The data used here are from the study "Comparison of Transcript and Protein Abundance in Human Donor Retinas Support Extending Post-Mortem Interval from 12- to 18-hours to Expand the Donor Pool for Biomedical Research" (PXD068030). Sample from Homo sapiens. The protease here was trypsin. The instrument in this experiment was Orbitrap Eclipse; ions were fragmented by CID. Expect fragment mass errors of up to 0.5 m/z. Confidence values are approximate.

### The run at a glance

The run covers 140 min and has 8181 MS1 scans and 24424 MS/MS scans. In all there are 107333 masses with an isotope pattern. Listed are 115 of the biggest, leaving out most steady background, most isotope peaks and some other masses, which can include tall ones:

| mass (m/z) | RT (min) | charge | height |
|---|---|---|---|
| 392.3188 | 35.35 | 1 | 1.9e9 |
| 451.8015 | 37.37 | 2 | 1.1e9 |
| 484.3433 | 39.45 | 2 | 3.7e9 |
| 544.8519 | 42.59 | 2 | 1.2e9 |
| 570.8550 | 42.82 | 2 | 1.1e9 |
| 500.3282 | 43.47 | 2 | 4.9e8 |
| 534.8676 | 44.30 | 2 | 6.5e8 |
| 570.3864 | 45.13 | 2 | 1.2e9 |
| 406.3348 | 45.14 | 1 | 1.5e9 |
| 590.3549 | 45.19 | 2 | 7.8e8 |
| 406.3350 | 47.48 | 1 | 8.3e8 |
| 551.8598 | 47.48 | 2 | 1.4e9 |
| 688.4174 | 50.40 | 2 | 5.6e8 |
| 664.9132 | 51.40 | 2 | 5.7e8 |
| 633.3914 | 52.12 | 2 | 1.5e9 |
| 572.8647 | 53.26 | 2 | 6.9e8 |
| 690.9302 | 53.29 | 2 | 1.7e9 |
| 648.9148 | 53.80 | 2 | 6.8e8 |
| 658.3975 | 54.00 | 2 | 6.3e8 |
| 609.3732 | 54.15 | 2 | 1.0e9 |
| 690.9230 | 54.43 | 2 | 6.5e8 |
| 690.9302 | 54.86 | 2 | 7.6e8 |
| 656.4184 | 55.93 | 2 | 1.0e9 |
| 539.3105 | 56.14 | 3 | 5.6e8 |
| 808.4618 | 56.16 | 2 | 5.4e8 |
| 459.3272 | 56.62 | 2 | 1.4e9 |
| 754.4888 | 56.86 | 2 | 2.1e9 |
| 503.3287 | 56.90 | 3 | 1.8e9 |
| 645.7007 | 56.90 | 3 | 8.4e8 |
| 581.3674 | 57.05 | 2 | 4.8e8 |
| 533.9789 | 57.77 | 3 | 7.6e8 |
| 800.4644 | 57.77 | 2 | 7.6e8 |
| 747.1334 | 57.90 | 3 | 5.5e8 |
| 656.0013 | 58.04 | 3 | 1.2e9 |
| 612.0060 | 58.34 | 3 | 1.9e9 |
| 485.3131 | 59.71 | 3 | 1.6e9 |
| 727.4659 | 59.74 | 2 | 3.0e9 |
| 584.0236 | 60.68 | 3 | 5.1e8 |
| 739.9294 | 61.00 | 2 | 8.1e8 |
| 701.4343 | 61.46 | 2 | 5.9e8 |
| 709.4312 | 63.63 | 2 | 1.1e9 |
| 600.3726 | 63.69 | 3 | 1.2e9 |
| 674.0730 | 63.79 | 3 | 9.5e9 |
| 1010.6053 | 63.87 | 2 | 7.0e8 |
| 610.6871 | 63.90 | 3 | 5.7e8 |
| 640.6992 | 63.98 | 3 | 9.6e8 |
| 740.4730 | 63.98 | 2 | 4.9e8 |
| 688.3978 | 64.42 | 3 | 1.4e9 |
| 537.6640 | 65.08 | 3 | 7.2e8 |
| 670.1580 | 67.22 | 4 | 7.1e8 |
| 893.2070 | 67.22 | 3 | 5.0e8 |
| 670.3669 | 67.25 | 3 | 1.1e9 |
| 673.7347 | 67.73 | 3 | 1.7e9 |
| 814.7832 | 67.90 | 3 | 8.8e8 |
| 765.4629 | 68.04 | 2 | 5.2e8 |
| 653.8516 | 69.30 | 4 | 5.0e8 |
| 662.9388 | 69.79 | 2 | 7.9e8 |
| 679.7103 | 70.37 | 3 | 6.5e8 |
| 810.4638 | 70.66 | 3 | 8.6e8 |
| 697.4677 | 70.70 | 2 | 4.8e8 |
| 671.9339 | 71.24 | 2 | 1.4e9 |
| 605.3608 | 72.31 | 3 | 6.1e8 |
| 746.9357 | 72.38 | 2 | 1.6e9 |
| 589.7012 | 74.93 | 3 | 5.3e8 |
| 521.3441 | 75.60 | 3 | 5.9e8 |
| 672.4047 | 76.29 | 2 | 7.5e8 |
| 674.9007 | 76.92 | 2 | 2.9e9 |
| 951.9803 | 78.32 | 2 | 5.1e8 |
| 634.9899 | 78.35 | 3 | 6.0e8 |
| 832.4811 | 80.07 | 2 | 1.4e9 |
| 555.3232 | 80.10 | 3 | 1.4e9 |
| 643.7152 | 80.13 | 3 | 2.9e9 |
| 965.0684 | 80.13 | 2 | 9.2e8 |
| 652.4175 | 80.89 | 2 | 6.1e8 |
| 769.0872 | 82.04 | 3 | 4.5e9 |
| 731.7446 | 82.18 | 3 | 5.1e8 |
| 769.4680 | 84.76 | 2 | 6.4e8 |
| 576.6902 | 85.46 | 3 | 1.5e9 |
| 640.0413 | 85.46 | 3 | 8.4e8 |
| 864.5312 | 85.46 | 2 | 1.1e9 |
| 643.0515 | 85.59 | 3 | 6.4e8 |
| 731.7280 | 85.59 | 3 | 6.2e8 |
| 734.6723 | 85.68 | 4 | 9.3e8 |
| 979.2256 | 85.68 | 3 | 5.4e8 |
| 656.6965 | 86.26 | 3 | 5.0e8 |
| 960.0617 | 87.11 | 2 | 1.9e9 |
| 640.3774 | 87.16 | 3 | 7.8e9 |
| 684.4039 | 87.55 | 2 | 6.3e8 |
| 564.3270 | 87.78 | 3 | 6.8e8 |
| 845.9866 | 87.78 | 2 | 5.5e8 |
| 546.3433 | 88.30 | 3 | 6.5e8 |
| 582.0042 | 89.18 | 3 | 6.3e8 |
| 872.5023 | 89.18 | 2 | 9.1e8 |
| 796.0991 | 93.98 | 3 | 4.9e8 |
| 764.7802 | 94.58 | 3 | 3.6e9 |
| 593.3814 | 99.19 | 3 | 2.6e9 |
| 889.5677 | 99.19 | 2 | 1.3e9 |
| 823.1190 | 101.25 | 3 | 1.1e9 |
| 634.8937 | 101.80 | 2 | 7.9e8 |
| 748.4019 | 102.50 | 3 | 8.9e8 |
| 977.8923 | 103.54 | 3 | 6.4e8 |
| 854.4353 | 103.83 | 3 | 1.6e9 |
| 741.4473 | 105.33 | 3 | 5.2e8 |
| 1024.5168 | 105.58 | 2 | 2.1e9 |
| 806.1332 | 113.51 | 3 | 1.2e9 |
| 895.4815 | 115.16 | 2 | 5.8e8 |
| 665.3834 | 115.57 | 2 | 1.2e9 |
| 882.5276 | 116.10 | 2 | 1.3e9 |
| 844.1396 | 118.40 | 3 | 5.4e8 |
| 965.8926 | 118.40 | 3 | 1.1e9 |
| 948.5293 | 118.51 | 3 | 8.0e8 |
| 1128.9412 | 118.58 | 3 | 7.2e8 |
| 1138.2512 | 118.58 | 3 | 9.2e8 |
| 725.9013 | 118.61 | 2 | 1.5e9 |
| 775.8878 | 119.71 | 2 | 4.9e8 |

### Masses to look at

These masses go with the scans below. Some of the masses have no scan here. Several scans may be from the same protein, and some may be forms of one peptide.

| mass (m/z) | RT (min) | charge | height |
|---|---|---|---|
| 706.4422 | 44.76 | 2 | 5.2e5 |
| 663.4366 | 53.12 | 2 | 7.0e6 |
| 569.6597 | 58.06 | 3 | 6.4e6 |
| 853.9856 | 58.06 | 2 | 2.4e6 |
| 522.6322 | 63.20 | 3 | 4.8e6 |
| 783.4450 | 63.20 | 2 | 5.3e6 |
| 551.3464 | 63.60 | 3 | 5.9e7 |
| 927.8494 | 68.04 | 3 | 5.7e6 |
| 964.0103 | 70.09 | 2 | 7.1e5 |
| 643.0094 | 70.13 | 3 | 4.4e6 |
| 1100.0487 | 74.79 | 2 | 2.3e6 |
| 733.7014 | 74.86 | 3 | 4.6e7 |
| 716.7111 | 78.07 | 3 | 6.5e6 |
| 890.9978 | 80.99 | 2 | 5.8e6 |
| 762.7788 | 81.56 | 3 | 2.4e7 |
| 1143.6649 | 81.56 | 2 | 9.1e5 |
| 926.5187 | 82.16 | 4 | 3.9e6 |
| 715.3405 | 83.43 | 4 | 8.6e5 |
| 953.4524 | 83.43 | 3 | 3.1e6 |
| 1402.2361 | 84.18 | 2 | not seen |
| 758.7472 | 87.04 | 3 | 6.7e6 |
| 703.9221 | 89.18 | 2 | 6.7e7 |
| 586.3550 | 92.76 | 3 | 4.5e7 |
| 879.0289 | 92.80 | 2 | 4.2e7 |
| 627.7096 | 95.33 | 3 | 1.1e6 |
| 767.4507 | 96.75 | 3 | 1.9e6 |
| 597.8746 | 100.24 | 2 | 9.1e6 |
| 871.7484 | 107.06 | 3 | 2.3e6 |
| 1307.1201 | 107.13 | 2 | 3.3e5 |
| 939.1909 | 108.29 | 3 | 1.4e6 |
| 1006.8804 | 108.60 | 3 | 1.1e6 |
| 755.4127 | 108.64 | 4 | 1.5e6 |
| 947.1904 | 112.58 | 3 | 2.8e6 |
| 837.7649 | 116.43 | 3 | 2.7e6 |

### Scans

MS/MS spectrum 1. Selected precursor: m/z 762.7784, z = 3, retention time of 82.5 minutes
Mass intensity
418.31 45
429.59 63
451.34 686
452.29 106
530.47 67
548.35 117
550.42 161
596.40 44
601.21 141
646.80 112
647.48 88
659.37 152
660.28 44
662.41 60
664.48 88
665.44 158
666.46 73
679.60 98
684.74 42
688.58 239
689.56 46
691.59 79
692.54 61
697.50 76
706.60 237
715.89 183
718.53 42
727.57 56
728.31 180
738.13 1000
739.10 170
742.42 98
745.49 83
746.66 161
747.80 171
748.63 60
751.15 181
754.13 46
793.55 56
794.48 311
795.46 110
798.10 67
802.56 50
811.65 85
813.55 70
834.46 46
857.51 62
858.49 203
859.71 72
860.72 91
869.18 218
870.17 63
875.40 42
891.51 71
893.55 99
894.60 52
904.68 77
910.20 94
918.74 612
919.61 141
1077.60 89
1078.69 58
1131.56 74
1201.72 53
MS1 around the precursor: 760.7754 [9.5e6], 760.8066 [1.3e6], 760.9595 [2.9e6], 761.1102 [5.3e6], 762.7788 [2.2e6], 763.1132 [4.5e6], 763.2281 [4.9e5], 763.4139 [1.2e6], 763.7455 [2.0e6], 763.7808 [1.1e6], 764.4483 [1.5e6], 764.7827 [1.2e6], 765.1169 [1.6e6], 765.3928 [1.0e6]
Peak assignments: y1 = 451.34, y2 = 550.42, y3 = 665.44, y4 = 794.48, y5 = 893.55, b1 = 418.31, b3 = 664.48, b6 = 891.51, b10 2+ = 646.80, b11 2+ = 697.50, b13 2+ = 811.65, b14 2+ = 869.18, b15 2+ = 918.74, b8-H2O 2+ = 530.47, b11-H2O 2+ = 688.58, b12-H2O 2+ = 738.13, b13-H2O 2+ = 802.56, y7 2+ or b2-NH3 = 548.35, b8 or y7-H2O = 1077.60, y1 isotope = 452.29, y3 isotope = 666.46, y4 isotope = 795.46, y5 isotope = 894.60
Sequences that fit:
* [TMTpro]-IFVGGLSVNTTVEDVK[TMTpro], 0.99
Source protein: RNA-binding protein Musashi homolog 1 (MSI1, O43347)

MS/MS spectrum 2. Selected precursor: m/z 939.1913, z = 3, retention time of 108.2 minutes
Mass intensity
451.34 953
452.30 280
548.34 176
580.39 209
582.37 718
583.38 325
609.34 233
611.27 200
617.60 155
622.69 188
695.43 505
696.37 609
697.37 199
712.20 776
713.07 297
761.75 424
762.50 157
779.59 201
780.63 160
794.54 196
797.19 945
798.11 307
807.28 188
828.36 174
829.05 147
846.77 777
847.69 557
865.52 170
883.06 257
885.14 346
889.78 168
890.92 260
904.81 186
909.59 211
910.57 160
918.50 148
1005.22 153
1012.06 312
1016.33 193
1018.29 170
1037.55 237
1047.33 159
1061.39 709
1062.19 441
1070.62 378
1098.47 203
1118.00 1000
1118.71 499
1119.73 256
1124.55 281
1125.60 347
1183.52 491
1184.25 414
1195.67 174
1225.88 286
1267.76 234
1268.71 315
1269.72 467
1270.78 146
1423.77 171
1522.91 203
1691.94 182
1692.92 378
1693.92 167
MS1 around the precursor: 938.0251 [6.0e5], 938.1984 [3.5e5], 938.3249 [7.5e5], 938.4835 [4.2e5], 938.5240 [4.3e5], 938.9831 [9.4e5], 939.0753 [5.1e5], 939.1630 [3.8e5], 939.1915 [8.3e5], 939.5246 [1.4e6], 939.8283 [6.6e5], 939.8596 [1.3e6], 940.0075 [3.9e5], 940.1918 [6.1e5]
Peak assignments: y1 = 451.34, y2 = 582.37, y3 = 695.43, y4 = 794.54, y5 = 909.59, y6 = 1037.55, b3 = 696.37, b8 = 1195.67, b10 2+ = 712.20, b11 2+ = 761.75, b12 2+ = 797.19, b17 2+ = 1061.39, b18 2+ = 1118.00, b19 2+ = 1183.52, y13 2+ or b13 2+ = 846.77, b7 or y7 = 1124.55, y13 or b13 = 1691.94, y1 isotope = 452.30
Sequences that fit:
* [TMTpro]-YDLPPYAANIVAVSQDVLMK[TMTpro], 0.99
Source protein: Importin-13 (IPO13, O94829)

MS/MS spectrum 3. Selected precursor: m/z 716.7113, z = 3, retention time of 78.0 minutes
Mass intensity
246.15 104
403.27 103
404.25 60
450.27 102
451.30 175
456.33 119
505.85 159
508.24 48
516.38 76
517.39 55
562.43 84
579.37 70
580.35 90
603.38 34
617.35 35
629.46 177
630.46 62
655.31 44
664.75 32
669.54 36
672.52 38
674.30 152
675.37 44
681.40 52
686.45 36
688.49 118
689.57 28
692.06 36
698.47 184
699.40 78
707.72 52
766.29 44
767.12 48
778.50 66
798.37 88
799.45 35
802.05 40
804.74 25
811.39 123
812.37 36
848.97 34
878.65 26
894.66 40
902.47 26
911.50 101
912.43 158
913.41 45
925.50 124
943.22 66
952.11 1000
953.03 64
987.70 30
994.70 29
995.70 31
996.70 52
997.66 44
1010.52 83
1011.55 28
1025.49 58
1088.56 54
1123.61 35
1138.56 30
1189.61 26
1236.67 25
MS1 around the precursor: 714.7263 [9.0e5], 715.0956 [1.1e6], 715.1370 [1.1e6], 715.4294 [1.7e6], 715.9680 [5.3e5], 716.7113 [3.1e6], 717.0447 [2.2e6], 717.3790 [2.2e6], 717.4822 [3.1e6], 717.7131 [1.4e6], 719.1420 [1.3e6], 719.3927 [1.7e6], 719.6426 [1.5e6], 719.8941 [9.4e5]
Peak assignments: y2 = 246.15, y6 = 617.35, y7 = 674.30, y8 = 811.39, y9 = 912.43, y10 = 1025.49, y11 = 1138.56, y13 3+ = 451.30, y16 2+ = 848.97, b4 = 798.37, b5 = 911.50, b6 = 1010.52, b6 2+ = 505.85, b7 = 1123.61, b7 2+ = 562.43, b8 = 1236.67, b9 2+ = 669.54, b12 2+ = 802.05, b14 2+ = 894.66, b15 2+ = 952.11, b16 2+ = 987.70, y7 isotope = 675.37, b4 isotope = 799.45, y8 isotope = 812.37, y9 isotope = 913.41, b6 isotope = 1011.55
Sequences that fit:
* [TMTpro]-FDC[Carbamidomethyl]AIVLLTHGANADAR, 0.99
Source protein: 85/88 kDa calcium-independent phospholipase A2 (PLA2G6, O60733)

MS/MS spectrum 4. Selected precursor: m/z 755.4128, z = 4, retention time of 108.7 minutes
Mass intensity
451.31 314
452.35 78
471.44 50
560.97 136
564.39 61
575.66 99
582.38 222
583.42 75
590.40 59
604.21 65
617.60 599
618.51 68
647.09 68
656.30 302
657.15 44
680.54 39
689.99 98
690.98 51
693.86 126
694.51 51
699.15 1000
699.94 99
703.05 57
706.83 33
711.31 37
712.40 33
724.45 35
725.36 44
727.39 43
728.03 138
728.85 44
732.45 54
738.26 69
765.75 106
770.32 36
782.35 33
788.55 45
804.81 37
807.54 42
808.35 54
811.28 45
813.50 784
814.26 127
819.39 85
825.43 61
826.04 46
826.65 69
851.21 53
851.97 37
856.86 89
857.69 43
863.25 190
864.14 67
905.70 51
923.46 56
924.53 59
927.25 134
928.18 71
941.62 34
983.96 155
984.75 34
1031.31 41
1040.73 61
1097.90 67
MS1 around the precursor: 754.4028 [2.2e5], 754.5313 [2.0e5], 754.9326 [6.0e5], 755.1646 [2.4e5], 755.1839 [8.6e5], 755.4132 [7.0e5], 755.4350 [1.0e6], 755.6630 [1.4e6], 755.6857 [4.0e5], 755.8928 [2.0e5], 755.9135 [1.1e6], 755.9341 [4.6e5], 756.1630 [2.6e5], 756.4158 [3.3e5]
Peak assignments: y1 = 451.31, y2 = 582.38, y3 = 711.31, y4 = 825.43, b6 = 941.62, b12 2+ = 813.50, b13 2+ = 863.25, b14 2+ = 927.25, b15 2+ = 983.96, y1 isotope = 452.35, y2 isotope = 583.42
Sequences that fit:
* [TMTpro]-LESGHLPSMQQLVQILDNEMK[TMTpro], 0.99
Source protein: Thioredoxin reductase-like selenoprotein T (SELENOT, P62341)

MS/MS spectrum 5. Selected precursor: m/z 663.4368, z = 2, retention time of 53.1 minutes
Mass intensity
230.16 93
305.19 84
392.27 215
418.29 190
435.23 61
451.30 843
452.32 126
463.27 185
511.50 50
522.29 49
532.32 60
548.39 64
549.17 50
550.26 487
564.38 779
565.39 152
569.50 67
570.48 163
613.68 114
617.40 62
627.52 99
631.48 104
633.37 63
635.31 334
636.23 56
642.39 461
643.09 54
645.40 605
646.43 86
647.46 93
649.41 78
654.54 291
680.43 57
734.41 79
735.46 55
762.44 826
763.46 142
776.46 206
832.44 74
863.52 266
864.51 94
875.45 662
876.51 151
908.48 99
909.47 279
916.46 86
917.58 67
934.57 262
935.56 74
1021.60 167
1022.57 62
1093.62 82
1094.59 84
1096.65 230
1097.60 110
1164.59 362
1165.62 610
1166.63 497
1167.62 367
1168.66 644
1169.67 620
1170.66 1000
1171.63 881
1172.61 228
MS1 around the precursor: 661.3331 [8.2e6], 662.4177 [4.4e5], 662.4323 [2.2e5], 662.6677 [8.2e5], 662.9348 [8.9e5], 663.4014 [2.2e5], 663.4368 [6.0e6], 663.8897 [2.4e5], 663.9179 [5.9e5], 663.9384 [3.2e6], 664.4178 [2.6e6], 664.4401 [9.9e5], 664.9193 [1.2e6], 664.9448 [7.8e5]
Peak assignments: y1 = 451.30, y2 = 550.26, y4 = 762.44, y5 = 863.52, y6 = 934.57, b1 = 392.27, b2 = 463.27, b3 = 564.38, b5 = 776.46, b6 = 875.45, y2-H2O = 532.32, a2 = 435.23, y3-H2O or b4-H2O = 645.40, precursor-H2O 2+ = 654.54, y1 isotope = 452.32, b3 isotope = 565.39, y4 isotope = 763.46, y5 isotope = 864.51, b6 isotope = 876.51, y6 isotope = 935.56
Sequences that fit:
* [TMTpro]-SATVLVK[TMTpro], 0.60
* another sequence or form, 0.40
Source protein: Titin (TTN, Q8WZ42), if the peptide is right

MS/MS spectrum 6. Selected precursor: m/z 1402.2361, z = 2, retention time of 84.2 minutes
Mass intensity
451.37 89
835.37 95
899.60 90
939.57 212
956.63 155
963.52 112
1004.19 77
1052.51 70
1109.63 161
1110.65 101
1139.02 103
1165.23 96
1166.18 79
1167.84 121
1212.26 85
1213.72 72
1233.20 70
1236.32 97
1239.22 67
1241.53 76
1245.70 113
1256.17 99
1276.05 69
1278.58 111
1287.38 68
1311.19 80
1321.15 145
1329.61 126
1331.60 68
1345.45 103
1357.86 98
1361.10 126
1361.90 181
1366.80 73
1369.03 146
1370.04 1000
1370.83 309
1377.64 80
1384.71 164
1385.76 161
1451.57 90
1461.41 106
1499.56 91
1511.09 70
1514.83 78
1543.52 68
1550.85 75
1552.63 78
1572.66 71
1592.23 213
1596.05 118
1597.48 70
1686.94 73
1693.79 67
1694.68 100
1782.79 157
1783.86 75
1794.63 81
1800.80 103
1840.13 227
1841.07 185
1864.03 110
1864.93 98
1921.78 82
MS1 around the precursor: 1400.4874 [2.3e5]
Peak assignments: y1 = 451.37, y6 = 939.57, y7 = 1052.51, y8 = 1109.63, y10 = 1370.04, y15 = 1782.79, y16 = 1840.13, b7 = 963.52, b11 = 1245.70, b15 = 1693.79, b17 = 1864.03, y22-H2O 2+ = 1212.26, y8 isotope = 1110.65, y15 isotope = 1783.86, y16 isotope = 1841.07, b17 isotope = 1864.93
Sequences that fit:
* [TMTpro]-GIGM[Oxidation]GNIGPAGMGMEGIGFGINK[TMTpro] isolated at M+1, 0.75
* [TMTpro]-GIGMGNIGPAGMGM[Oxidation]EGIGFGINK[TMTpro] isolated at M+1, 0.10
* another sequence or form, 0.15
The site of the modification is ambiguous.
Source protein: Heterogeneous nuclear ribonucleoprotein M (HNRNPM, P52272)

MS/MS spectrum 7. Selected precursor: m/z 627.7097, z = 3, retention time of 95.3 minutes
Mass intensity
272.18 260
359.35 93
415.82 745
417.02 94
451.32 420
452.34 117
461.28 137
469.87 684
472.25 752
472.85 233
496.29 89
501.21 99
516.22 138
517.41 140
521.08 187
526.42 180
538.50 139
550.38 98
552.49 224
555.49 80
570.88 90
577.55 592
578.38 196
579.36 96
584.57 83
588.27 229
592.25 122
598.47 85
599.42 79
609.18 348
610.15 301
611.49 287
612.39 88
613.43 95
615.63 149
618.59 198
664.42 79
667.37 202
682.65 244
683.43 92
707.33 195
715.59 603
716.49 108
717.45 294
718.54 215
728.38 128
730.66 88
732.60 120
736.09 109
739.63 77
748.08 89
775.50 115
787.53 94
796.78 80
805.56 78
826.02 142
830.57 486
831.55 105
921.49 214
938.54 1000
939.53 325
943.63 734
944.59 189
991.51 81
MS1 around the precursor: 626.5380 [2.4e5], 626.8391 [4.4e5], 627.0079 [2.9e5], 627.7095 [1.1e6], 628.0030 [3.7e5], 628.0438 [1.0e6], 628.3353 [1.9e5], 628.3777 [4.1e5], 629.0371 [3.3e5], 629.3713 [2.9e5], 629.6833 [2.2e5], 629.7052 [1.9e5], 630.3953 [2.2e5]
Peak assignments: y2 = 272.18, y4 = 501.21, y6 = 728.38, y8 = 938.54, y8 2+ = 469.87, y9 2+ = 526.42, b2 = 517.41, b4 = 717.45, b5 = 830.57, b5 2+ = 415.82, b6 = 943.63, b7 2+ = 521.08, b8 2+ = 577.55, b11 2+ = 748.08, b12 2+ = 805.56, y8-NH3 = 921.49, b12-H2O 2+ = 796.78, b5 isotope = 831.55, y8 isotope = 939.53, b6 isotope = 944.59
Sequences that fit:
* [TMTpro]-VLEAILPLVQNDPR, 0.99
Source protein: Rap guanine nucleotide exchange factor 1 (RAPGEF1, Q13905)

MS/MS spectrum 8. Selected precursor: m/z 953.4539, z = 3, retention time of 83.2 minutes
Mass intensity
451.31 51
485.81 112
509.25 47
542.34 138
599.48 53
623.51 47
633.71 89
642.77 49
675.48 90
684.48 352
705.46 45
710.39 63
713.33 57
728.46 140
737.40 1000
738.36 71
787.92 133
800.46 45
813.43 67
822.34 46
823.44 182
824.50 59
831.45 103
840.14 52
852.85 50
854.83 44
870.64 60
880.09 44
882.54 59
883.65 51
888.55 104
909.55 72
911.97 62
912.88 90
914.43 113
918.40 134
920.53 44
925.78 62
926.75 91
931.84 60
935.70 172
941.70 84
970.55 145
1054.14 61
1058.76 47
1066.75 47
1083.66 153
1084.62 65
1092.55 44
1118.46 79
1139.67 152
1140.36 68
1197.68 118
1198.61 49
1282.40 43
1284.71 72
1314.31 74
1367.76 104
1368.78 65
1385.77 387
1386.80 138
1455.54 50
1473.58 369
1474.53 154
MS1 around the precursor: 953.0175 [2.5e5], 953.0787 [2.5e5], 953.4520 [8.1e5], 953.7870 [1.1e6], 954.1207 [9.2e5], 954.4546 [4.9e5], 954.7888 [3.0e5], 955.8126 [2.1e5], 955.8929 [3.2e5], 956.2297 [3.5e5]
Peak assignments: y5 = 509.25, y7 = 713.33, y8 = 800.46, y10 = 914.43, y12 = 1118.46, y17 = 1473.58, y17 2+ = 737.40, y18 2+ = 787.92, y19 2+ = 831.45, y20 2+ = 888.55, y24 2+ = 1139.67, b3 = 710.39, b4 = 823.44, b5 = 970.55, b5 2+ = 485.81, b6 = 1083.66, b6 2+ = 542.34, b7 = 1197.68, b8 = 1284.71, b9 = 1385.77, b24 2+ = 1314.31, y17-H2O = 1455.54, y17-H2O 2+ = 728.46, y19-H2O 2+ = 822.34, b9-H2O = 1367.76, b4 isotope = 824.50, b6 isotope = 1084.62, b7 isotope = 1198.61, b9 isotope = 1386.80, y17 isotope = 1474.53
Sequences that fit:
* [TMTpro]-YIELFLNSTPGGGSGM[Oxidation]GGSGM[Oxidation]GGYGR, 0.99
Source protein: Heterogeneous nuclear ribonucleoprotein H3 (HNRNPH3, P31942)

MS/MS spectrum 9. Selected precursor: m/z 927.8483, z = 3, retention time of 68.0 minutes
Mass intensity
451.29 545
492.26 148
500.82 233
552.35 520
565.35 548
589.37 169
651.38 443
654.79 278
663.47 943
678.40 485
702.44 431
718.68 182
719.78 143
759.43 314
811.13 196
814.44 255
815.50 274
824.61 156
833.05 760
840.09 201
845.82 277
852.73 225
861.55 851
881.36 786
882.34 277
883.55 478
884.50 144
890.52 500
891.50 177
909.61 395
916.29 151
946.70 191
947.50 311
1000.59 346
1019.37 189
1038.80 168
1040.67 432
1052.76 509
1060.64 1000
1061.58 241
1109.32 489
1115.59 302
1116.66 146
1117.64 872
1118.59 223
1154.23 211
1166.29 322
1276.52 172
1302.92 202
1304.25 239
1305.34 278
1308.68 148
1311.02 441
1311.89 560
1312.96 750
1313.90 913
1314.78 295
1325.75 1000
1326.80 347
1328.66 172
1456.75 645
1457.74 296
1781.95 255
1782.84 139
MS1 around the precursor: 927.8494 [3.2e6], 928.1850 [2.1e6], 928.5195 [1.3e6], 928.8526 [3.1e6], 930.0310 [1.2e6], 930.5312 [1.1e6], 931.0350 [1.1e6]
Peak assignments: y1 = 451.29, y2 = 565.35, y3 = 678.40, y4 = 815.50, y6 = 1000.59, y6 2+ = 500.82, y7 = 1115.59, y9 = 1325.75, y9 2+ = 663.47, y13 2+ = 833.05, y14 2+ = 861.55, y16 2+ = 946.70, y18 2+ = 1040.67, y21 2+ = 1154.23, b4 = 589.37, b5 = 702.44, b6 = 759.43, b7 = 890.52, b8 = 947.50, b9 = 1060.64, b10 = 1117.64, b13 = 1328.66, b14 = 1456.75, b17 = 1781.95, b20 2+ = 1052.76, b21 2+ = 1109.32, b22 2+ = 1166.29, y9-NH3 = 1308.68, b9 isotope = 1061.58, y7 isotope = 1116.66, b10 isotope = 1118.59, y9 isotope = 1326.80, b14 isotope = 1457.74, b17 isotope = 1782.84
Sequences that fit:
* [TMTpro]-GLGGIGMGLGPGGQPIDANHLNK[TMTpro], 0.99
Source protein: Heterogeneous nuclear ribonucleoprotein M (HNRNPM, P52272)

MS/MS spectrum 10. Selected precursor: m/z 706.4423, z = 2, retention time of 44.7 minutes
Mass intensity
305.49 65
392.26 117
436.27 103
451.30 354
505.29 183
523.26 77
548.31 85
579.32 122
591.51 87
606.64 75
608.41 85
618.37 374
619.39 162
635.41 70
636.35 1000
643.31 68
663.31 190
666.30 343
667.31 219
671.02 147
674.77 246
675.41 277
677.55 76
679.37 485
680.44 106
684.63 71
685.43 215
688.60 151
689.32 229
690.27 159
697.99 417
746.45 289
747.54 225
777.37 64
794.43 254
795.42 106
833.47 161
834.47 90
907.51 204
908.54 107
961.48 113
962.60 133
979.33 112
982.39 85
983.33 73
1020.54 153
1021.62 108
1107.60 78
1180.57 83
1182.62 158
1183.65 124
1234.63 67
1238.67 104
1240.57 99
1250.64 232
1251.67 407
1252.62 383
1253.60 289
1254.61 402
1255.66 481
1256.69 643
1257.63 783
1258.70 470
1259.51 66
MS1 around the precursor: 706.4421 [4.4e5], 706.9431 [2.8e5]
Peak assignments: y1 = 451.30, y2 = 579.32, y3 = 666.30, y4 = 794.43, y5 = 907.51, y6 = 1020.54, b1 = 392.26, b2 = 505.29, b3 = 618.37, b4 = 746.45, b5 = 833.47, b6 = 961.48, y4-NH3 = 777.37, b3 isotope = 619.39, y4 isotope = 795.42, b5 isotope = 834.47, y5 isotope = 908.54, y6 isotope = 1021.62
Sequences that fit:
* [TMTpro]-SLLQSQK[TMTpro], 0.99
Source protein: A-kinase anchor protein 11 (AKAP11, Q9UKA4)

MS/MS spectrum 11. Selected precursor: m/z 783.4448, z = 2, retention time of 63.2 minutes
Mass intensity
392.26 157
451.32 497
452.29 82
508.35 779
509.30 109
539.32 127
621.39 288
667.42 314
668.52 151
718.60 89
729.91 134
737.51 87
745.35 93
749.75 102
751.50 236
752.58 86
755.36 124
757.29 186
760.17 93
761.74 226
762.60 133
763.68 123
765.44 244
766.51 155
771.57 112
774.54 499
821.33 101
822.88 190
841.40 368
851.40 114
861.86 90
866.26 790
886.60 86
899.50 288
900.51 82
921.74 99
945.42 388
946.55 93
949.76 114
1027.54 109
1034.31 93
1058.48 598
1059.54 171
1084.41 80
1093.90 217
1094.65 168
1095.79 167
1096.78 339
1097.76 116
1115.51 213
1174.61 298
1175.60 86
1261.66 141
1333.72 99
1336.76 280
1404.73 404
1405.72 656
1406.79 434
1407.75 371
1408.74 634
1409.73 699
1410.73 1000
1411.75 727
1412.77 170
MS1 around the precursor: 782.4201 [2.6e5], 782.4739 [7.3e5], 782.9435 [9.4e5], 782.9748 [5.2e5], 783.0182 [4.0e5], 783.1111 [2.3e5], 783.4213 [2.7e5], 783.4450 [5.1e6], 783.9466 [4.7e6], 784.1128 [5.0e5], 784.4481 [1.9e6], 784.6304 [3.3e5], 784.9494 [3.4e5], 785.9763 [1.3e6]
Peak assignments: y1 = 451.32, y2 = 508.35, y3 = 621.39, y5 = 899.50, y6 = 1027.54, y7 = 1174.61, b1 = 392.26, b2 = 539.32, b3 = 667.42, b5 = 945.42, b6 = 1058.48, b7 = 1115.51, b4-NH3 = 765.44, precursor-H2O 2+ = 774.54, y1 isotope = 452.29, y2 isotope = 509.30, b3 isotope = 668.52, b4-NH3 isotope = 766.51, y5 isotope = 900.51, b5 isotope = 946.55, b6 isotope = 1059.54, y7 isotope = 1175.60
Sequences that fit:
* [TMTpro]-SFQDYLGK[TMTpro], 0.99
Source protein: Guanine nucleotide-binding protein-like 1 (GNL1, P36915)

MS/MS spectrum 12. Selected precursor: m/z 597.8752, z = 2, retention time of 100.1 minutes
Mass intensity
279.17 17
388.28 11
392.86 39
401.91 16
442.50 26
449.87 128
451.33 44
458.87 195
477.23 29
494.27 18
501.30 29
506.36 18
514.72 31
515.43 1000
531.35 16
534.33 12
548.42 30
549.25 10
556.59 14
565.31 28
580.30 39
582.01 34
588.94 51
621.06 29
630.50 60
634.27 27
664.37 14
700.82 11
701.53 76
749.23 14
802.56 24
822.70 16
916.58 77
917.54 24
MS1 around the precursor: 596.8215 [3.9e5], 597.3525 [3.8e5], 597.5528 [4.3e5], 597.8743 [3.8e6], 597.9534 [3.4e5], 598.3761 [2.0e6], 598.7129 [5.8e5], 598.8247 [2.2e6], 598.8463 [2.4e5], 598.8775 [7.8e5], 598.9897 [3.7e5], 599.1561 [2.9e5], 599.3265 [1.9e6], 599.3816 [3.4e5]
Peak assignments: y2 = 279.17, y5 = 565.31, b2 = 531.35, b3 = 630.50, b4 = 701.53, b5 = 802.56, b6 = 916.58, y4-NH3 = 477.23, y5-NH3 = 548.42, precursor-H2O 2+ = 588.94, y5-NH3 isotope = 549.25, b6 isotope = 917.54
Sequences that fit:
* [TMTpro]-ILVATNLF, 0.99
Source protein: ATP-dependent RNA helicase DDX39A (DDX39A, O00148) (or a close relative)

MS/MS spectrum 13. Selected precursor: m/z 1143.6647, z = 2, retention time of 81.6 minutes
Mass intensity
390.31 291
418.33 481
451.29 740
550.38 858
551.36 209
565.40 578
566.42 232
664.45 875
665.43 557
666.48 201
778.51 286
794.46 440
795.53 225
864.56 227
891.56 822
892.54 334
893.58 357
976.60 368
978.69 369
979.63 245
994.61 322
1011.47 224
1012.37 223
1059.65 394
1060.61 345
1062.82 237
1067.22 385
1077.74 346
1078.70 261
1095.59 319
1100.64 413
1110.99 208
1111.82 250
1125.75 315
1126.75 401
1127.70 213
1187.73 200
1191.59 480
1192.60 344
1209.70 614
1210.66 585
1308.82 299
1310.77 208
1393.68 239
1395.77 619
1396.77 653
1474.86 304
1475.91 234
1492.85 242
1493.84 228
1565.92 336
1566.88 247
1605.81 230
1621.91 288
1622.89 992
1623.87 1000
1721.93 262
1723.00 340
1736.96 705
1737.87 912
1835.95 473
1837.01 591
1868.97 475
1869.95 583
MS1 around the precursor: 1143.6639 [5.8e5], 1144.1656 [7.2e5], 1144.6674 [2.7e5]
Same neutral mass as scan 1, in a different charge state. The peaks in common include that scan's b1, b3, b6, y1, y2, y3, y4 and y5.
Peak assignments: y1 = 451.29, y2 = 550.38, y3 = 665.43, y4 = 794.46, y5 = 893.58, y6 = 994.61, y7 = 1095.59, y8 = 1209.70, y9 = 1308.82, y10 = 1395.77, y12 = 1565.92, y13 = 1622.89, y14 = 1721.93, y15 = 1868.97, b1 = 418.33, b2 = 565.40, b3 = 664.45, b5 = 778.51, b6 = 891.56, b7 = 978.69, b8 = 1077.74, b9 = 1191.59, b11 = 1393.68, b12 = 1492.85, b13 = 1621.91, b14 = 1736.96, b15 = 1835.95, y13-NH3 = 1605.81, b8-H2O = 1059.65, b12-H2O = 1474.86, a1 = 390.31, y2 isotope = 551.36, b2 isotope = 566.42, y3 isotope = 666.48, y4 isotope = 795.53, b6 isotope = 892.54, b7 isotope = 979.63, b8 isotope = 1078.70, b9 isotope = 1192.60, y8 isotope = 1210.66, y10 isotope = 1396.77, b12-H2O isotope = 1475.91, b12 isotope = 1493.84, y12 isotope = 1566.88, y13 isotope = 1623.87, y14 isotope = 1723.00, b14 isotope = 1737.87, b15 isotope = 1837.01, y15 isotope = 1869.95
Sequences that fit:
* [TMTpro]-IFVGGLSVNTTVEDVK[TMTpro], 0.99
Source protein: RNA-binding protein Musashi homolog 1 (MSI1, O43347)

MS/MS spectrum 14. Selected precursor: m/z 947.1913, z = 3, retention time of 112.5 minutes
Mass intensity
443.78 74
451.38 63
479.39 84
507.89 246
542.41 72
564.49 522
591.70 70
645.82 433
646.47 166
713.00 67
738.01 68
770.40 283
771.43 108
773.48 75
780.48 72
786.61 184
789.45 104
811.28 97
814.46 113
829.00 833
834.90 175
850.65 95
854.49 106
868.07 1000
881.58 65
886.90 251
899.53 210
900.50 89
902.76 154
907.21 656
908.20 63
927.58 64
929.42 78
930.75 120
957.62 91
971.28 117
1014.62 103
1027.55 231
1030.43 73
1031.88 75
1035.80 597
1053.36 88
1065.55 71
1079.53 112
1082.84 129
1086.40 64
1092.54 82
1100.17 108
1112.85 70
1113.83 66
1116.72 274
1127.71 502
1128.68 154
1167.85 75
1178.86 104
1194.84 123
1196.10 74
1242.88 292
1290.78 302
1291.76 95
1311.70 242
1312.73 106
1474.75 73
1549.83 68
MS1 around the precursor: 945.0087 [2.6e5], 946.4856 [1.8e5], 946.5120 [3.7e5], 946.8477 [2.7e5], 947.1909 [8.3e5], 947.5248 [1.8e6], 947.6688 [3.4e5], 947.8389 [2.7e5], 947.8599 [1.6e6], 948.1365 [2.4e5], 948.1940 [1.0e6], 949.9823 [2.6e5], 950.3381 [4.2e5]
Peak assignments: y7 = 770.40, y8 = 899.53, y9 = 1027.55, y14 = 1549.83, b4 = 773.48, b5 2+ = 443.78, b6 = 957.62, b6 2+ = 479.39, b7 = 1014.62, b7 2+ = 507.89, b8 = 1127.71, b8 2+ = 564.49, b9 = 1290.78, b12 2+ = 786.61, b13 2+ = 850.65, b14 2+ = 907.21, b15 2+ = 971.28, b16 2+ = 1035.80, y8-H2O = 881.58, b20-H2O 2+ = 1242.88, a3 = 646.47, y7 isotope = 771.43, y8 isotope = 900.50, b8 isotope = 1128.68, b9 isotope = 1291.76
Sequences that fit:
* [TMTpro]-QLQVLAGIYPIAQIQEPYTAVGY, 0.90
Source protein: Guanine nucleotide-binding protein-like 1 (GNL1, P36915)

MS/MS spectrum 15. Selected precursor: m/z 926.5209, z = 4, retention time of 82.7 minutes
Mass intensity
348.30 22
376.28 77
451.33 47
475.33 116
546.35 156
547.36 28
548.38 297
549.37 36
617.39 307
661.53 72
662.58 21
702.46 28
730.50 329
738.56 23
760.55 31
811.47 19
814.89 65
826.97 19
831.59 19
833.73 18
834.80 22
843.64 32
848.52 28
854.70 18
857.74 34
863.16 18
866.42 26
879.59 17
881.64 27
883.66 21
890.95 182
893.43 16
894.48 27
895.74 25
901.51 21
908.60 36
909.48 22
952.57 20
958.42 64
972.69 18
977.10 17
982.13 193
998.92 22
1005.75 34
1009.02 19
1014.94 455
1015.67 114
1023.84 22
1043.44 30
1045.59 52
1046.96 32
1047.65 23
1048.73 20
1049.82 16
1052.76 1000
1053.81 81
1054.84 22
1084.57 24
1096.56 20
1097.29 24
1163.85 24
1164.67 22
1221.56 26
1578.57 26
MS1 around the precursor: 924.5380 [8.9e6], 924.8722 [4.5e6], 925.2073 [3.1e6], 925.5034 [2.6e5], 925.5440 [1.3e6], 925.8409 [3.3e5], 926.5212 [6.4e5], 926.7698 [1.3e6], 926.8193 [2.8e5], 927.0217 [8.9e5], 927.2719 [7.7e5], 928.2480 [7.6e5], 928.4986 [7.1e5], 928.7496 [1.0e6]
Peak assignments: y1 = 451.33, y2 = 548.38, y3 = 661.53, y4 = 760.55, y5 = 831.59, b2 = 546.35, b7 2+ = 738.56, b20 3+ = 982.13, b21 3+ = 1014.94, b22 2+ = 1578.57, b22 3+ = 1052.76, a6 = 1015.67, b2 isotope = 547.36, y2 isotope = 549.37, y3 isotope = 662.58
Sequences that fit:
* [TMTpro]-IQFHNVK[TMTpro]PEYLDAYN[Deamidated]SLTEAVLPK[TMTpro], 0.40
* [TMTpro]-IQFHN[Deamidated]VK[TMTpro]PEYLDAYNSLTEAVLPK[TMTpro], 0.35
* [TMTpro]-IQ[Deamidated]FHNVK[TMTpro]PEYLDAYNSLTEAVLPK[TMTpro], 0.05
* another sequence or form, 0.20
The site of the modification is ambiguous.
Source protein: Protein NipSnap homolog 1 (NIPSNAP1, Q9BPW8), if the peptide is right

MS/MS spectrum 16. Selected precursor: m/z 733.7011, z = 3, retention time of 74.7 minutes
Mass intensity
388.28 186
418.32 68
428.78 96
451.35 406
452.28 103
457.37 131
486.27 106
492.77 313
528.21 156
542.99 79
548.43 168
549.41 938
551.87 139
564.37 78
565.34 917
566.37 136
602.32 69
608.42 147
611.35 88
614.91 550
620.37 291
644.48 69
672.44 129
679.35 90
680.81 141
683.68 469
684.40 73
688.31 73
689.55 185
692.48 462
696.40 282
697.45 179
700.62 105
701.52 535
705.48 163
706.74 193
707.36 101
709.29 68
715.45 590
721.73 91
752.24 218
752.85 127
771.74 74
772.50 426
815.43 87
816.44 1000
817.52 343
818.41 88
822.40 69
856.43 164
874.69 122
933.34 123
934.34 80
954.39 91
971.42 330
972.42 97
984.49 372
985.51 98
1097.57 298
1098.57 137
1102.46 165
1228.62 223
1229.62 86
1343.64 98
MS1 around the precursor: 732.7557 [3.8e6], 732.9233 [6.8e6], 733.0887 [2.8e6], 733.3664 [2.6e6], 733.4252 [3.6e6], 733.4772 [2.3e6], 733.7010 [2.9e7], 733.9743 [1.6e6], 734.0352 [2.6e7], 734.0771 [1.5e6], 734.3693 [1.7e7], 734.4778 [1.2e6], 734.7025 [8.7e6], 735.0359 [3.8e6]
Peak assignments: y1 = 451.35, y2 = 565.34, y3 = 696.40, y4 = 856.43, y4 2+ = 428.78, y5 = 971.42, y5 2+ = 486.27, y6 = 1102.46, y6 2+ = 551.87, y7 2+ = 608.42, y9 2+ = 692.48, b5 = 816.44, b7 = 984.49, b7 2+ = 492.77, b8 = 1097.57, b8 2+ = 549.41, b9 = 1228.62, b9 2+ = 614.91, b10 = 1343.64, b10 2+ = 672.44, b11 2+ = 752.24, y3-NH3 = 679.35, y5-NH3 = 954.39, y13 2+ or b13 2+ = 874.69, y2 isotope = 566.37, b5 isotope = 817.52, y5 isotope = 972.42, b7 isotope = 985.51, b8 isotope = 1098.57, b9 isotope = 1229.62
Sequences that fit:
* [TMTpro]-FSGGYPALMDC[Carbamidomethyl]MNK[TMTpro], 0.99
Source protein: Protein NipSnap homolog 1 (NIPSNAP1, Q9BPW8)

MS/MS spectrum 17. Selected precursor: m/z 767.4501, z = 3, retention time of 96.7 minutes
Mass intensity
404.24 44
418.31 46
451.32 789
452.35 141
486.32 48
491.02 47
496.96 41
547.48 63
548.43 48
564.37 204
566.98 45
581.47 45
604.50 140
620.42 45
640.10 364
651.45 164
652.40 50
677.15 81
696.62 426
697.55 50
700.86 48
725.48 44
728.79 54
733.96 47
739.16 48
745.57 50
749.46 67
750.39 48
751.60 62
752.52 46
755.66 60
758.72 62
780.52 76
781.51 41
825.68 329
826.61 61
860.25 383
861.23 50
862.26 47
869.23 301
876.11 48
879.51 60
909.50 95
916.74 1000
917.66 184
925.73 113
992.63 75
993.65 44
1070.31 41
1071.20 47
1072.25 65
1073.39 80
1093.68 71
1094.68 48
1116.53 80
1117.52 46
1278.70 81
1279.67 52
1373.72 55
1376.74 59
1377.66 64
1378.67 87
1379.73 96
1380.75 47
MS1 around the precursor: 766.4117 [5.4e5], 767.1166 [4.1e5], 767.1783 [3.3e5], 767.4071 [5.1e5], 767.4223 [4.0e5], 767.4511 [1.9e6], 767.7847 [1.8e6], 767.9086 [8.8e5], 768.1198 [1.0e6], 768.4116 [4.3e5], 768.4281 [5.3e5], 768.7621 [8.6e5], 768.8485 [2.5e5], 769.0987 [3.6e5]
Peak assignments: y1 = 451.32, y2 = 564.37, y3 = 651.45, y4 = 780.52, y5 = 909.50, b1 = 404.24, b4 = 751.60, b5 = 879.51, b6 = 992.63, b10 = 1278.70, b10 2+ = 640.10, b11 2+ = 696.62, b13 2+ = 825.68, b14 2+ = 869.23, b15 2+ = 925.73, b3-H2O = 620.42, b14-H2O 2+ = 860.25, b15-H2O 2+ = 916.74, y9 2+ or b9 2+ = 604.50, y1 isotope = 452.35, y3 isotope = 652.40, y4 isotope = 781.51, b6 isotope = 993.65, b10 isotope = 1279.67
Sequences that fit:
* [TMTpro]-VSFLQITGGALEESLK[TMTpro], 0.99
Source protein: Transmembrane protein 135 (TMEM135, Q86UB9)

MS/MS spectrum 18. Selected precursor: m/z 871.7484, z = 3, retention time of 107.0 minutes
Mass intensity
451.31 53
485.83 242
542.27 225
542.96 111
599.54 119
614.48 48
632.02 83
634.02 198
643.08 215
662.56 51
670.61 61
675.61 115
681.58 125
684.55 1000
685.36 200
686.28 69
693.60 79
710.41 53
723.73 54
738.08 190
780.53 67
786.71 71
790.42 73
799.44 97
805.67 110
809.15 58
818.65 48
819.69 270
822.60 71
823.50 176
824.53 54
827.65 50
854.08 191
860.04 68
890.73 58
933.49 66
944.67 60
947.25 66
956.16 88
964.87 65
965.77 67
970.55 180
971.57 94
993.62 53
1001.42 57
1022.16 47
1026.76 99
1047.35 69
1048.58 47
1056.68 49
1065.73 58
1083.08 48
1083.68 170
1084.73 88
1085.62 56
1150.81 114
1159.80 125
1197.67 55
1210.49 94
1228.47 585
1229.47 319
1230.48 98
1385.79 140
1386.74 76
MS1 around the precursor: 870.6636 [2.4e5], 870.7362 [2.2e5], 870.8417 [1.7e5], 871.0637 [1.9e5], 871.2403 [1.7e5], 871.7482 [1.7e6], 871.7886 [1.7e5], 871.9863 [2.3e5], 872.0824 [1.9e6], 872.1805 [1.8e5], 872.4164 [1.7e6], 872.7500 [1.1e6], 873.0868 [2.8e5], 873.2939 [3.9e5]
Compared with scan 8, the neutral mass is about 245.12 Da lighter. The peaks in common include scan 8's b3, b4, b5, b5 2+, b6, b7 and b9. Moved by the same mass: that scan's y17 to 1228.47 (y15 here).
Peak assignments: y15 = 1228.47, b3 = 710.41, b4 = 823.50, b5 = 970.55, b5 2+ = 485.83, b6 = 1083.68, b7 = 1197.67, b7 2+ = 599.54, b8 2+ = 643.08, b9 = 1385.79, b13 2+ = 827.65, b17 2+ = 993.62, b18 2+ = 1022.16, b21 2+ = 1159.80, y15-H2O = 1210.49, b9-H2O 2+ = 684.55, b16-H2O 2+ = 956.16, b19-H2O 2+ = 1056.68, b21-H2O 2+ = 1150.81, b4 isotope = 824.53, b5 isotope = 971.57, b6 isotope = 1084.73, y15 isotope = 1229.47, b9 isotope = 1386.74
Sequences that fit:
* [TMTpro]-YIELFLNSTPGGGSGMGGSGMGGY, 0.90
Source protein: Heterogeneous nuclear ribonucleoprotein H3 (HNRNPH3, P31942)

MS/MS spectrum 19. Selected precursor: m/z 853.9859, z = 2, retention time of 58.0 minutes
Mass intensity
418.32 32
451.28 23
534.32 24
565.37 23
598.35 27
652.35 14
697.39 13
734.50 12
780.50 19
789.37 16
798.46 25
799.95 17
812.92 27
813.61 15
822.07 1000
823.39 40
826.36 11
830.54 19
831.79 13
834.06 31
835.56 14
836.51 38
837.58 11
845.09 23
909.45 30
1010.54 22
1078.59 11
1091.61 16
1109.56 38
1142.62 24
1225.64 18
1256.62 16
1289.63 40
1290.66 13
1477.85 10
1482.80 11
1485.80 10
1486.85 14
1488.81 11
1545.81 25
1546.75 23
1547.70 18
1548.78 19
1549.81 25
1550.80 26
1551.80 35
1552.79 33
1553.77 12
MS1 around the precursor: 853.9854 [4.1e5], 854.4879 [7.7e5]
Peak assignments: y1 = 451.28, y2 = 598.35, y3 = 697.39, y4 = 798.46, y7 = 1142.62, y8 = 1289.63, b1 = 418.32, b2 = 565.37, b6 = 1010.54, b7 = 1109.56, b8 = 1256.62, b7-H2O = 1091.61, precursor-H2O 2+ = 845.09, y8 isotope = 1290.66
Sequences that fit:
* [TMTpro]-LFSQETVM[Oxidation]K[TMTpro], 0.90
Source protein: Adipocyte plasma membrane-associated protein (APMAP, Q9HDC9)

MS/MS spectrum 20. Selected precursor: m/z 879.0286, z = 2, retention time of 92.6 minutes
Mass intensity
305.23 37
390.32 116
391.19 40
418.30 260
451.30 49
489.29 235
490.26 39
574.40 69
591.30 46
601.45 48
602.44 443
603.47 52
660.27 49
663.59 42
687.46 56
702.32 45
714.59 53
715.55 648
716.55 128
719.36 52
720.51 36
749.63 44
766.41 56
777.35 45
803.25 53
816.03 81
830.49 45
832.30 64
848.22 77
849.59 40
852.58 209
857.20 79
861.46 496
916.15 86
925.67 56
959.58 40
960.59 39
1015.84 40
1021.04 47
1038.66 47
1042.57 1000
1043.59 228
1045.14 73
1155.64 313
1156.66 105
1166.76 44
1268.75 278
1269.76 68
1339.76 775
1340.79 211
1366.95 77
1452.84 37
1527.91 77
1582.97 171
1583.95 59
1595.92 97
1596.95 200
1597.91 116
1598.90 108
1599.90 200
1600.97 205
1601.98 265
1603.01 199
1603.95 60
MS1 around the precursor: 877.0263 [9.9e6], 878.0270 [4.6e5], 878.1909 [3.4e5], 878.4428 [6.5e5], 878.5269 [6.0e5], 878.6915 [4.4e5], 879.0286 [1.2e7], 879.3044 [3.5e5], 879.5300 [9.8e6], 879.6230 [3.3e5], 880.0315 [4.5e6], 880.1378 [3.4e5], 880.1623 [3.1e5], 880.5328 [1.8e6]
Peak assignments: y3 = 391.19, y5 = 591.30, y6 = 719.36, y7 = 832.30, y9 = 1042.57, y10 = 1155.64, y11 = 1268.75, y12 = 1339.76, b1 = 418.30, b2 = 489.29, b3 = 602.44, b4 = 715.55, b6 = 925.67, b7 = 1038.66, b8 = 1166.76, b10 = 1366.95, b12 = 1582.97, y6-NH3 = 702.32, a1 = 390.32, a3 = 574.40, a4 = 687.46, b2 isotope = 490.26, b3 isotope = 603.47, b4 isotope = 716.55, y9 isotope = 1043.59, y10 isotope = 1156.66, y11 isotope = 1269.76, y12 isotope = 1340.79, b12 isotope = 1583.95
Sequences that fit:
* [TMTpro]-IALLPLLQAETDR, 0.99
Source protein: NADH dehydrogenase [ubiquinone] 1 alpha subcomplex subunit 13 (NDUFA13, Q9P0J0)

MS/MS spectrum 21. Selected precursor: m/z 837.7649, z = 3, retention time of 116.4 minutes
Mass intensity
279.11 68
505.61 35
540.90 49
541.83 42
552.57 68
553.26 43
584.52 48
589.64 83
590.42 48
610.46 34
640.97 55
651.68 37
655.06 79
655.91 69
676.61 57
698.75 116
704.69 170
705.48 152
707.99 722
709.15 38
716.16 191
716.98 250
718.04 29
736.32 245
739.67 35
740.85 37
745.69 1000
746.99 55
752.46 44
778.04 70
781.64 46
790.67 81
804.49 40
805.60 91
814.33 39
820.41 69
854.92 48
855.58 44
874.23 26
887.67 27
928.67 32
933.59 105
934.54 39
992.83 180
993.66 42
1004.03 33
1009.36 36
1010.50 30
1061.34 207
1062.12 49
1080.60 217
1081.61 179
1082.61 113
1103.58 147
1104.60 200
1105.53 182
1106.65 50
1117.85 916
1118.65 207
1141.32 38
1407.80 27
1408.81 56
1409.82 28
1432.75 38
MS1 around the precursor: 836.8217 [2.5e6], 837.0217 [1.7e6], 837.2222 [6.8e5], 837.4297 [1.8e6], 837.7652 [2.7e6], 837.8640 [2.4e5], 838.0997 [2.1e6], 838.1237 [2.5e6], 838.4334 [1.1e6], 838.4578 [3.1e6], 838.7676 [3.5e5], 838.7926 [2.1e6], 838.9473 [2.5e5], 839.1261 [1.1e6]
Peak assignments: y9 = 1103.58, y9 2+ = 552.57, y12 2+ = 716.16, b7 = 1080.60, b8 2+ = 589.64, b9 2+ = 655.06, b10 = 1407.80, b10 2+ = 704.69, b7 isotope = 1081.61
Sequences that fit:
* [TMTpro]-TLLDDFAPMVPQLC[Carbamidomethyl]EMLGR isolated at M+1, 0.45
* another sequence or form, 0.55
Source protein: Importin-13 (IPO13, O94829), if the peptide is right

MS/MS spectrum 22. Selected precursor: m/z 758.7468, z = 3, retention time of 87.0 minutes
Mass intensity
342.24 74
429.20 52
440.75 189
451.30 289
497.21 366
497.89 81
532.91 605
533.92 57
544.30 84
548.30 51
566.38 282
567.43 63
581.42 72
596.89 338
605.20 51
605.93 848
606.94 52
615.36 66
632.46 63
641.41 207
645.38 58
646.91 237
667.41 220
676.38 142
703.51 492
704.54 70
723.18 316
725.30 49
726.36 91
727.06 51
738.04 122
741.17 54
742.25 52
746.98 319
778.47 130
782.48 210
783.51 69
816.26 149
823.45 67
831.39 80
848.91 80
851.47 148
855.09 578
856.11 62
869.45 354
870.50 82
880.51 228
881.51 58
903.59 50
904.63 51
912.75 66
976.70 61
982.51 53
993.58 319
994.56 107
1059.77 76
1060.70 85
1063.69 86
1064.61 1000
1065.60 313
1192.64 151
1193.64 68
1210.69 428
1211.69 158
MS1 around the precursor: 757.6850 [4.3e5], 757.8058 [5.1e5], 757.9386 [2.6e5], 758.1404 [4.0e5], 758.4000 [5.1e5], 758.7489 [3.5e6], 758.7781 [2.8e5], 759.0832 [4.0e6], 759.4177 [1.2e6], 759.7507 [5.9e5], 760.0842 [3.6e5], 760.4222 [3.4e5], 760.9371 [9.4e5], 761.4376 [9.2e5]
Peak assignments: y1 = 451.30, y2 = 566.38, y3 = 667.41, y4 = 782.48, y5 = 869.45, y6 = 982.51, y8 = 1210.69, y8 2+ = 605.93, y9 2+ = 641.41, y11 2+ = 726.36, b4 = 676.38, b5 = 823.45, b6 = 880.51, b6 2+ = 440.75, b7 = 993.58, b8 = 1064.61, b8 2+ = 532.91, b9 2+ = 581.42, b10 2+ = 646.91, b11 2+ = 703.51, b12 2+ = 746.98, b14 2+ = 855.09, y2-H2O = 548.30, y5-H2O = 851.47, y8-H2O = 1192.64, y9-H2O 2+ = 632.46, b12-H2O 2+ = 738.04, b15-H2O 2+ = 903.59, y2 isotope = 567.43, y4 isotope = 783.51, y5 isotope = 870.50, b6 isotope = 881.51, b7 isotope = 994.56, b8 isotope = 1065.60, y8 isotope = 1211.69
Sequences that fit:
* [TMTpro]-GNSIFGLAPMLSDTDK[TMTpro], 0.99
Source protein: Alkaline phosphatase, tissue-nonspecific isozyme (ALPL, P05186)

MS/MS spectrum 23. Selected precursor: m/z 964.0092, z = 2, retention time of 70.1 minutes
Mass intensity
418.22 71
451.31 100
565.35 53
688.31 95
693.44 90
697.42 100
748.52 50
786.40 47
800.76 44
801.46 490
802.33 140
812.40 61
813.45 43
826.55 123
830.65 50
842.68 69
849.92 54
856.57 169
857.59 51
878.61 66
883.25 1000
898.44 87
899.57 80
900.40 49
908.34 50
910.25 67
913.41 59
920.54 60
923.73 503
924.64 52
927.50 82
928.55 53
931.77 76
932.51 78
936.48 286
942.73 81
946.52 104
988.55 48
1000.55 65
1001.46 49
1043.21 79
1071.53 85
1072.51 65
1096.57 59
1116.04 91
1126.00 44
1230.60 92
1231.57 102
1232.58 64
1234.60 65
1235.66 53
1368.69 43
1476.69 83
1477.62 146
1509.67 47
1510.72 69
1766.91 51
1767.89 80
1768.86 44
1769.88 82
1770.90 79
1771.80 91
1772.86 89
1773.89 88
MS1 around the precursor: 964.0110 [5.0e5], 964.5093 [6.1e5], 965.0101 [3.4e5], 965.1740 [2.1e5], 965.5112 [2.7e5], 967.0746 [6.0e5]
Peak assignments: y1 = 451.31, y3 = 697.42, y4 = 812.40, y5 = 913.41, y6 = 1000.55, y7 = 1071.53, y8 = 1234.60, y10 = 1509.67, b1 = 418.22, b2 = 565.35, b3 = 693.44, b4 = 856.57, b5 = 927.50, b8 = 1230.60, b10 = 1476.69, b4 isotope = 857.59, b5 isotope = 928.55, y6 isotope = 1001.46, y7 isotope = 1072.51, y8 isotope = 1235.66
Sequences that fit:
* [TMTpro]-LFQYASTDMDK[TMTpro], 0.99
Source protein: Myocyte-specific enhancer factor 2D (MEF2D, Q14814) (or a close relative)

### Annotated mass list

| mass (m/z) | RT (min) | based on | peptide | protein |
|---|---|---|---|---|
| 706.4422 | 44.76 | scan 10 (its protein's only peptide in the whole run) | [TMTpro]-SLLQSQK[TMTpro] | AKAP11 (rests on one peptide) |
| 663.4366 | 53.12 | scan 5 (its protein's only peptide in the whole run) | [TMTpro]-SATVLVK[TMTpro] (uncertain) | TTN, if the peptide is right (rests on one peptide) |
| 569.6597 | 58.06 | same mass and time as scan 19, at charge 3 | [TMTpro]-LFSQETVM[Oxidation]K[TMTpro] | APMAP |
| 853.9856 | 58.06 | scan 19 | [TMTpro]-LFSQETVM[Oxidation]K[TMTpro] | APMAP |
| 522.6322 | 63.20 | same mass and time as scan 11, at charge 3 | [TMTpro]-SFQDYLGK[TMTpro] | GNL1 |
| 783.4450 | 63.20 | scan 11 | [TMTpro]-SFQDYLGK[TMTpro] | GNL1 |
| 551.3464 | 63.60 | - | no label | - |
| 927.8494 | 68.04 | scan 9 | [TMTpro]-GLGGIGMGLGPGGQPIDANHLNK[TMTpro] | HNRNPM |
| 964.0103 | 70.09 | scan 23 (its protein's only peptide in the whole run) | [TMTpro]-LFQYASTDMDK[TMTpro] | MEF2D (or a close relative) (rests on one peptide) |
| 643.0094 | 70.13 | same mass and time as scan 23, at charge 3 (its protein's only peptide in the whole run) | [TMTpro]-LFQYASTDMDK[TMTpro] | MEF2D (or a close relative) (rests on one peptide) |
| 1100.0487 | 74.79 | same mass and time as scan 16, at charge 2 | [TMTpro]-FSGGYPALMDC[Carbamidomethyl]MNK[TMTpro] | NIPSNAP1 |
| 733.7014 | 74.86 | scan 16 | [TMTpro]-FSGGYPALMDC[Carbamidomethyl]MNK[TMTpro] | NIPSNAP1 |
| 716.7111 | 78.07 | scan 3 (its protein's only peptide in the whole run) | [TMTpro]-FDC[Carbamidomethyl]AIVLLTHGANADAR | PLA2G6 (rests on one peptide) |
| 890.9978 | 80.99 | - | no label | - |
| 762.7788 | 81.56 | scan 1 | [TMTpro]-IFVGGLSVNTTVEDVK[TMTpro] | MSI1 |
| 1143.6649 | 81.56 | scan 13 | [TMTpro]-IFVGGLSVNTTVEDVK[TMTpro] | MSI1 |
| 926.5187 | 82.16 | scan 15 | [TMTpro]-IQFHNVK[TMTpro]PEYLDAYN[Deamidated]SLTEAVLPK[TMTpro] (only a guess) | NIPSNAP1, if the peptide is right |
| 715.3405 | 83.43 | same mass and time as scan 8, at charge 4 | [TMTpro]-YIELFLNSTPGGGSGM[Oxidation]GGSGM[Oxidation]GGYGR | HNRNPH3 |
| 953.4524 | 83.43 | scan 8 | [TMTpro]-YIELFLNSTPGGGSGM[Oxidation]GGSGM[Oxidation]GGYGR | HNRNPH3 |
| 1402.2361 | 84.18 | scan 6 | [TMTpro]-GIGM[Oxidation]GNIGPAGMGMEGIGFGINK[TMTpro] isolated at M+1 (site uncertain) | HNRNPM |
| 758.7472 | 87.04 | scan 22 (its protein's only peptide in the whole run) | [TMTpro]-GNSIFGLAPMLSDTDK[TMTpro] | ALPL (rests on one peptide) |
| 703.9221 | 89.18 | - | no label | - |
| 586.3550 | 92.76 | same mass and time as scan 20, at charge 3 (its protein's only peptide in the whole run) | [TMTpro]-IALLPLLQAETDR | NDUFA13 (rests on one peptide) |
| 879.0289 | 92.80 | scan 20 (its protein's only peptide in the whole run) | [TMTpro]-IALLPLLQAETDR | NDUFA13 (rests on one peptide) |
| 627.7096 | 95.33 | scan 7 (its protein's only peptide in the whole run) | [TMTpro]-VLEAILPLVQNDPR | RAPGEF1 (rests on one peptide) |
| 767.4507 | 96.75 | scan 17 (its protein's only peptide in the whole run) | [TMTpro]-VSFLQITGGALEESLK[TMTpro] | TMEM135 (rests on one peptide) |
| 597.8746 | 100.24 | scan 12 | [TMTpro]-ILVATNLF | DDX39A (or a close relative) |
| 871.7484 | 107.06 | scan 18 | [TMTpro]-YIELFLNSTPGGGSGMGGSGMGGY | HNRNPH3 |
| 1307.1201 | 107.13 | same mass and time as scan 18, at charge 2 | [TMTpro]-YIELFLNSTPGGGSGMGGSGMGGY | HNRNPH3 |
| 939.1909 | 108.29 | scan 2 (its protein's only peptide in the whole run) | [TMTpro]-YDLPPYAANIVAVSQDVLMK[TMTpro] | IPO13 (rests on one peptide) |
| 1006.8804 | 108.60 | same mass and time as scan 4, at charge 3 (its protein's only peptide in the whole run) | [TMTpro]-LESGHLPSMQQLVQILDNEMK[TMTpro] | SELENOT (rests on one peptide) |
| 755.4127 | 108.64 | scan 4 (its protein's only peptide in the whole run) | [TMTpro]-LESGHLPSMQQLVQILDNEMK[TMTpro] | SELENOT (rests on one peptide) |
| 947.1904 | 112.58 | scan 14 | [TMTpro]-QLQVLAGIYPIAQIQEPYTAVGY | GNL1 |
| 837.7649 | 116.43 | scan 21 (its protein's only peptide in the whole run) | [TMTpro]-TLLDDFAPMVPQLC[Carbamidomethyl]EMLGR isolated at M+1 (only a guess) | IPO13, if the peptide is right (rests on one peptide) |

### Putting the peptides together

- Scans 6 and 9: 2 peptides of Heterogeneous nuclear ribonucleoprotein M (HNRNPM, P52272). These scans cover residues 300-345 of its 730 residues.
- Scans 8 and 18: 2 peptides of Heterogeneous nuclear ribonucleoprotein H3 (HNRNPH3, P31942). These scans cover residues 262-287 of its 346 residues.
- Scans 11 and 14: 2 peptides of Guanine nucleotide-binding protein-like 1 (GNL1, P36915). These scans cover residues 151-158 and 424-446 of its 607 residues.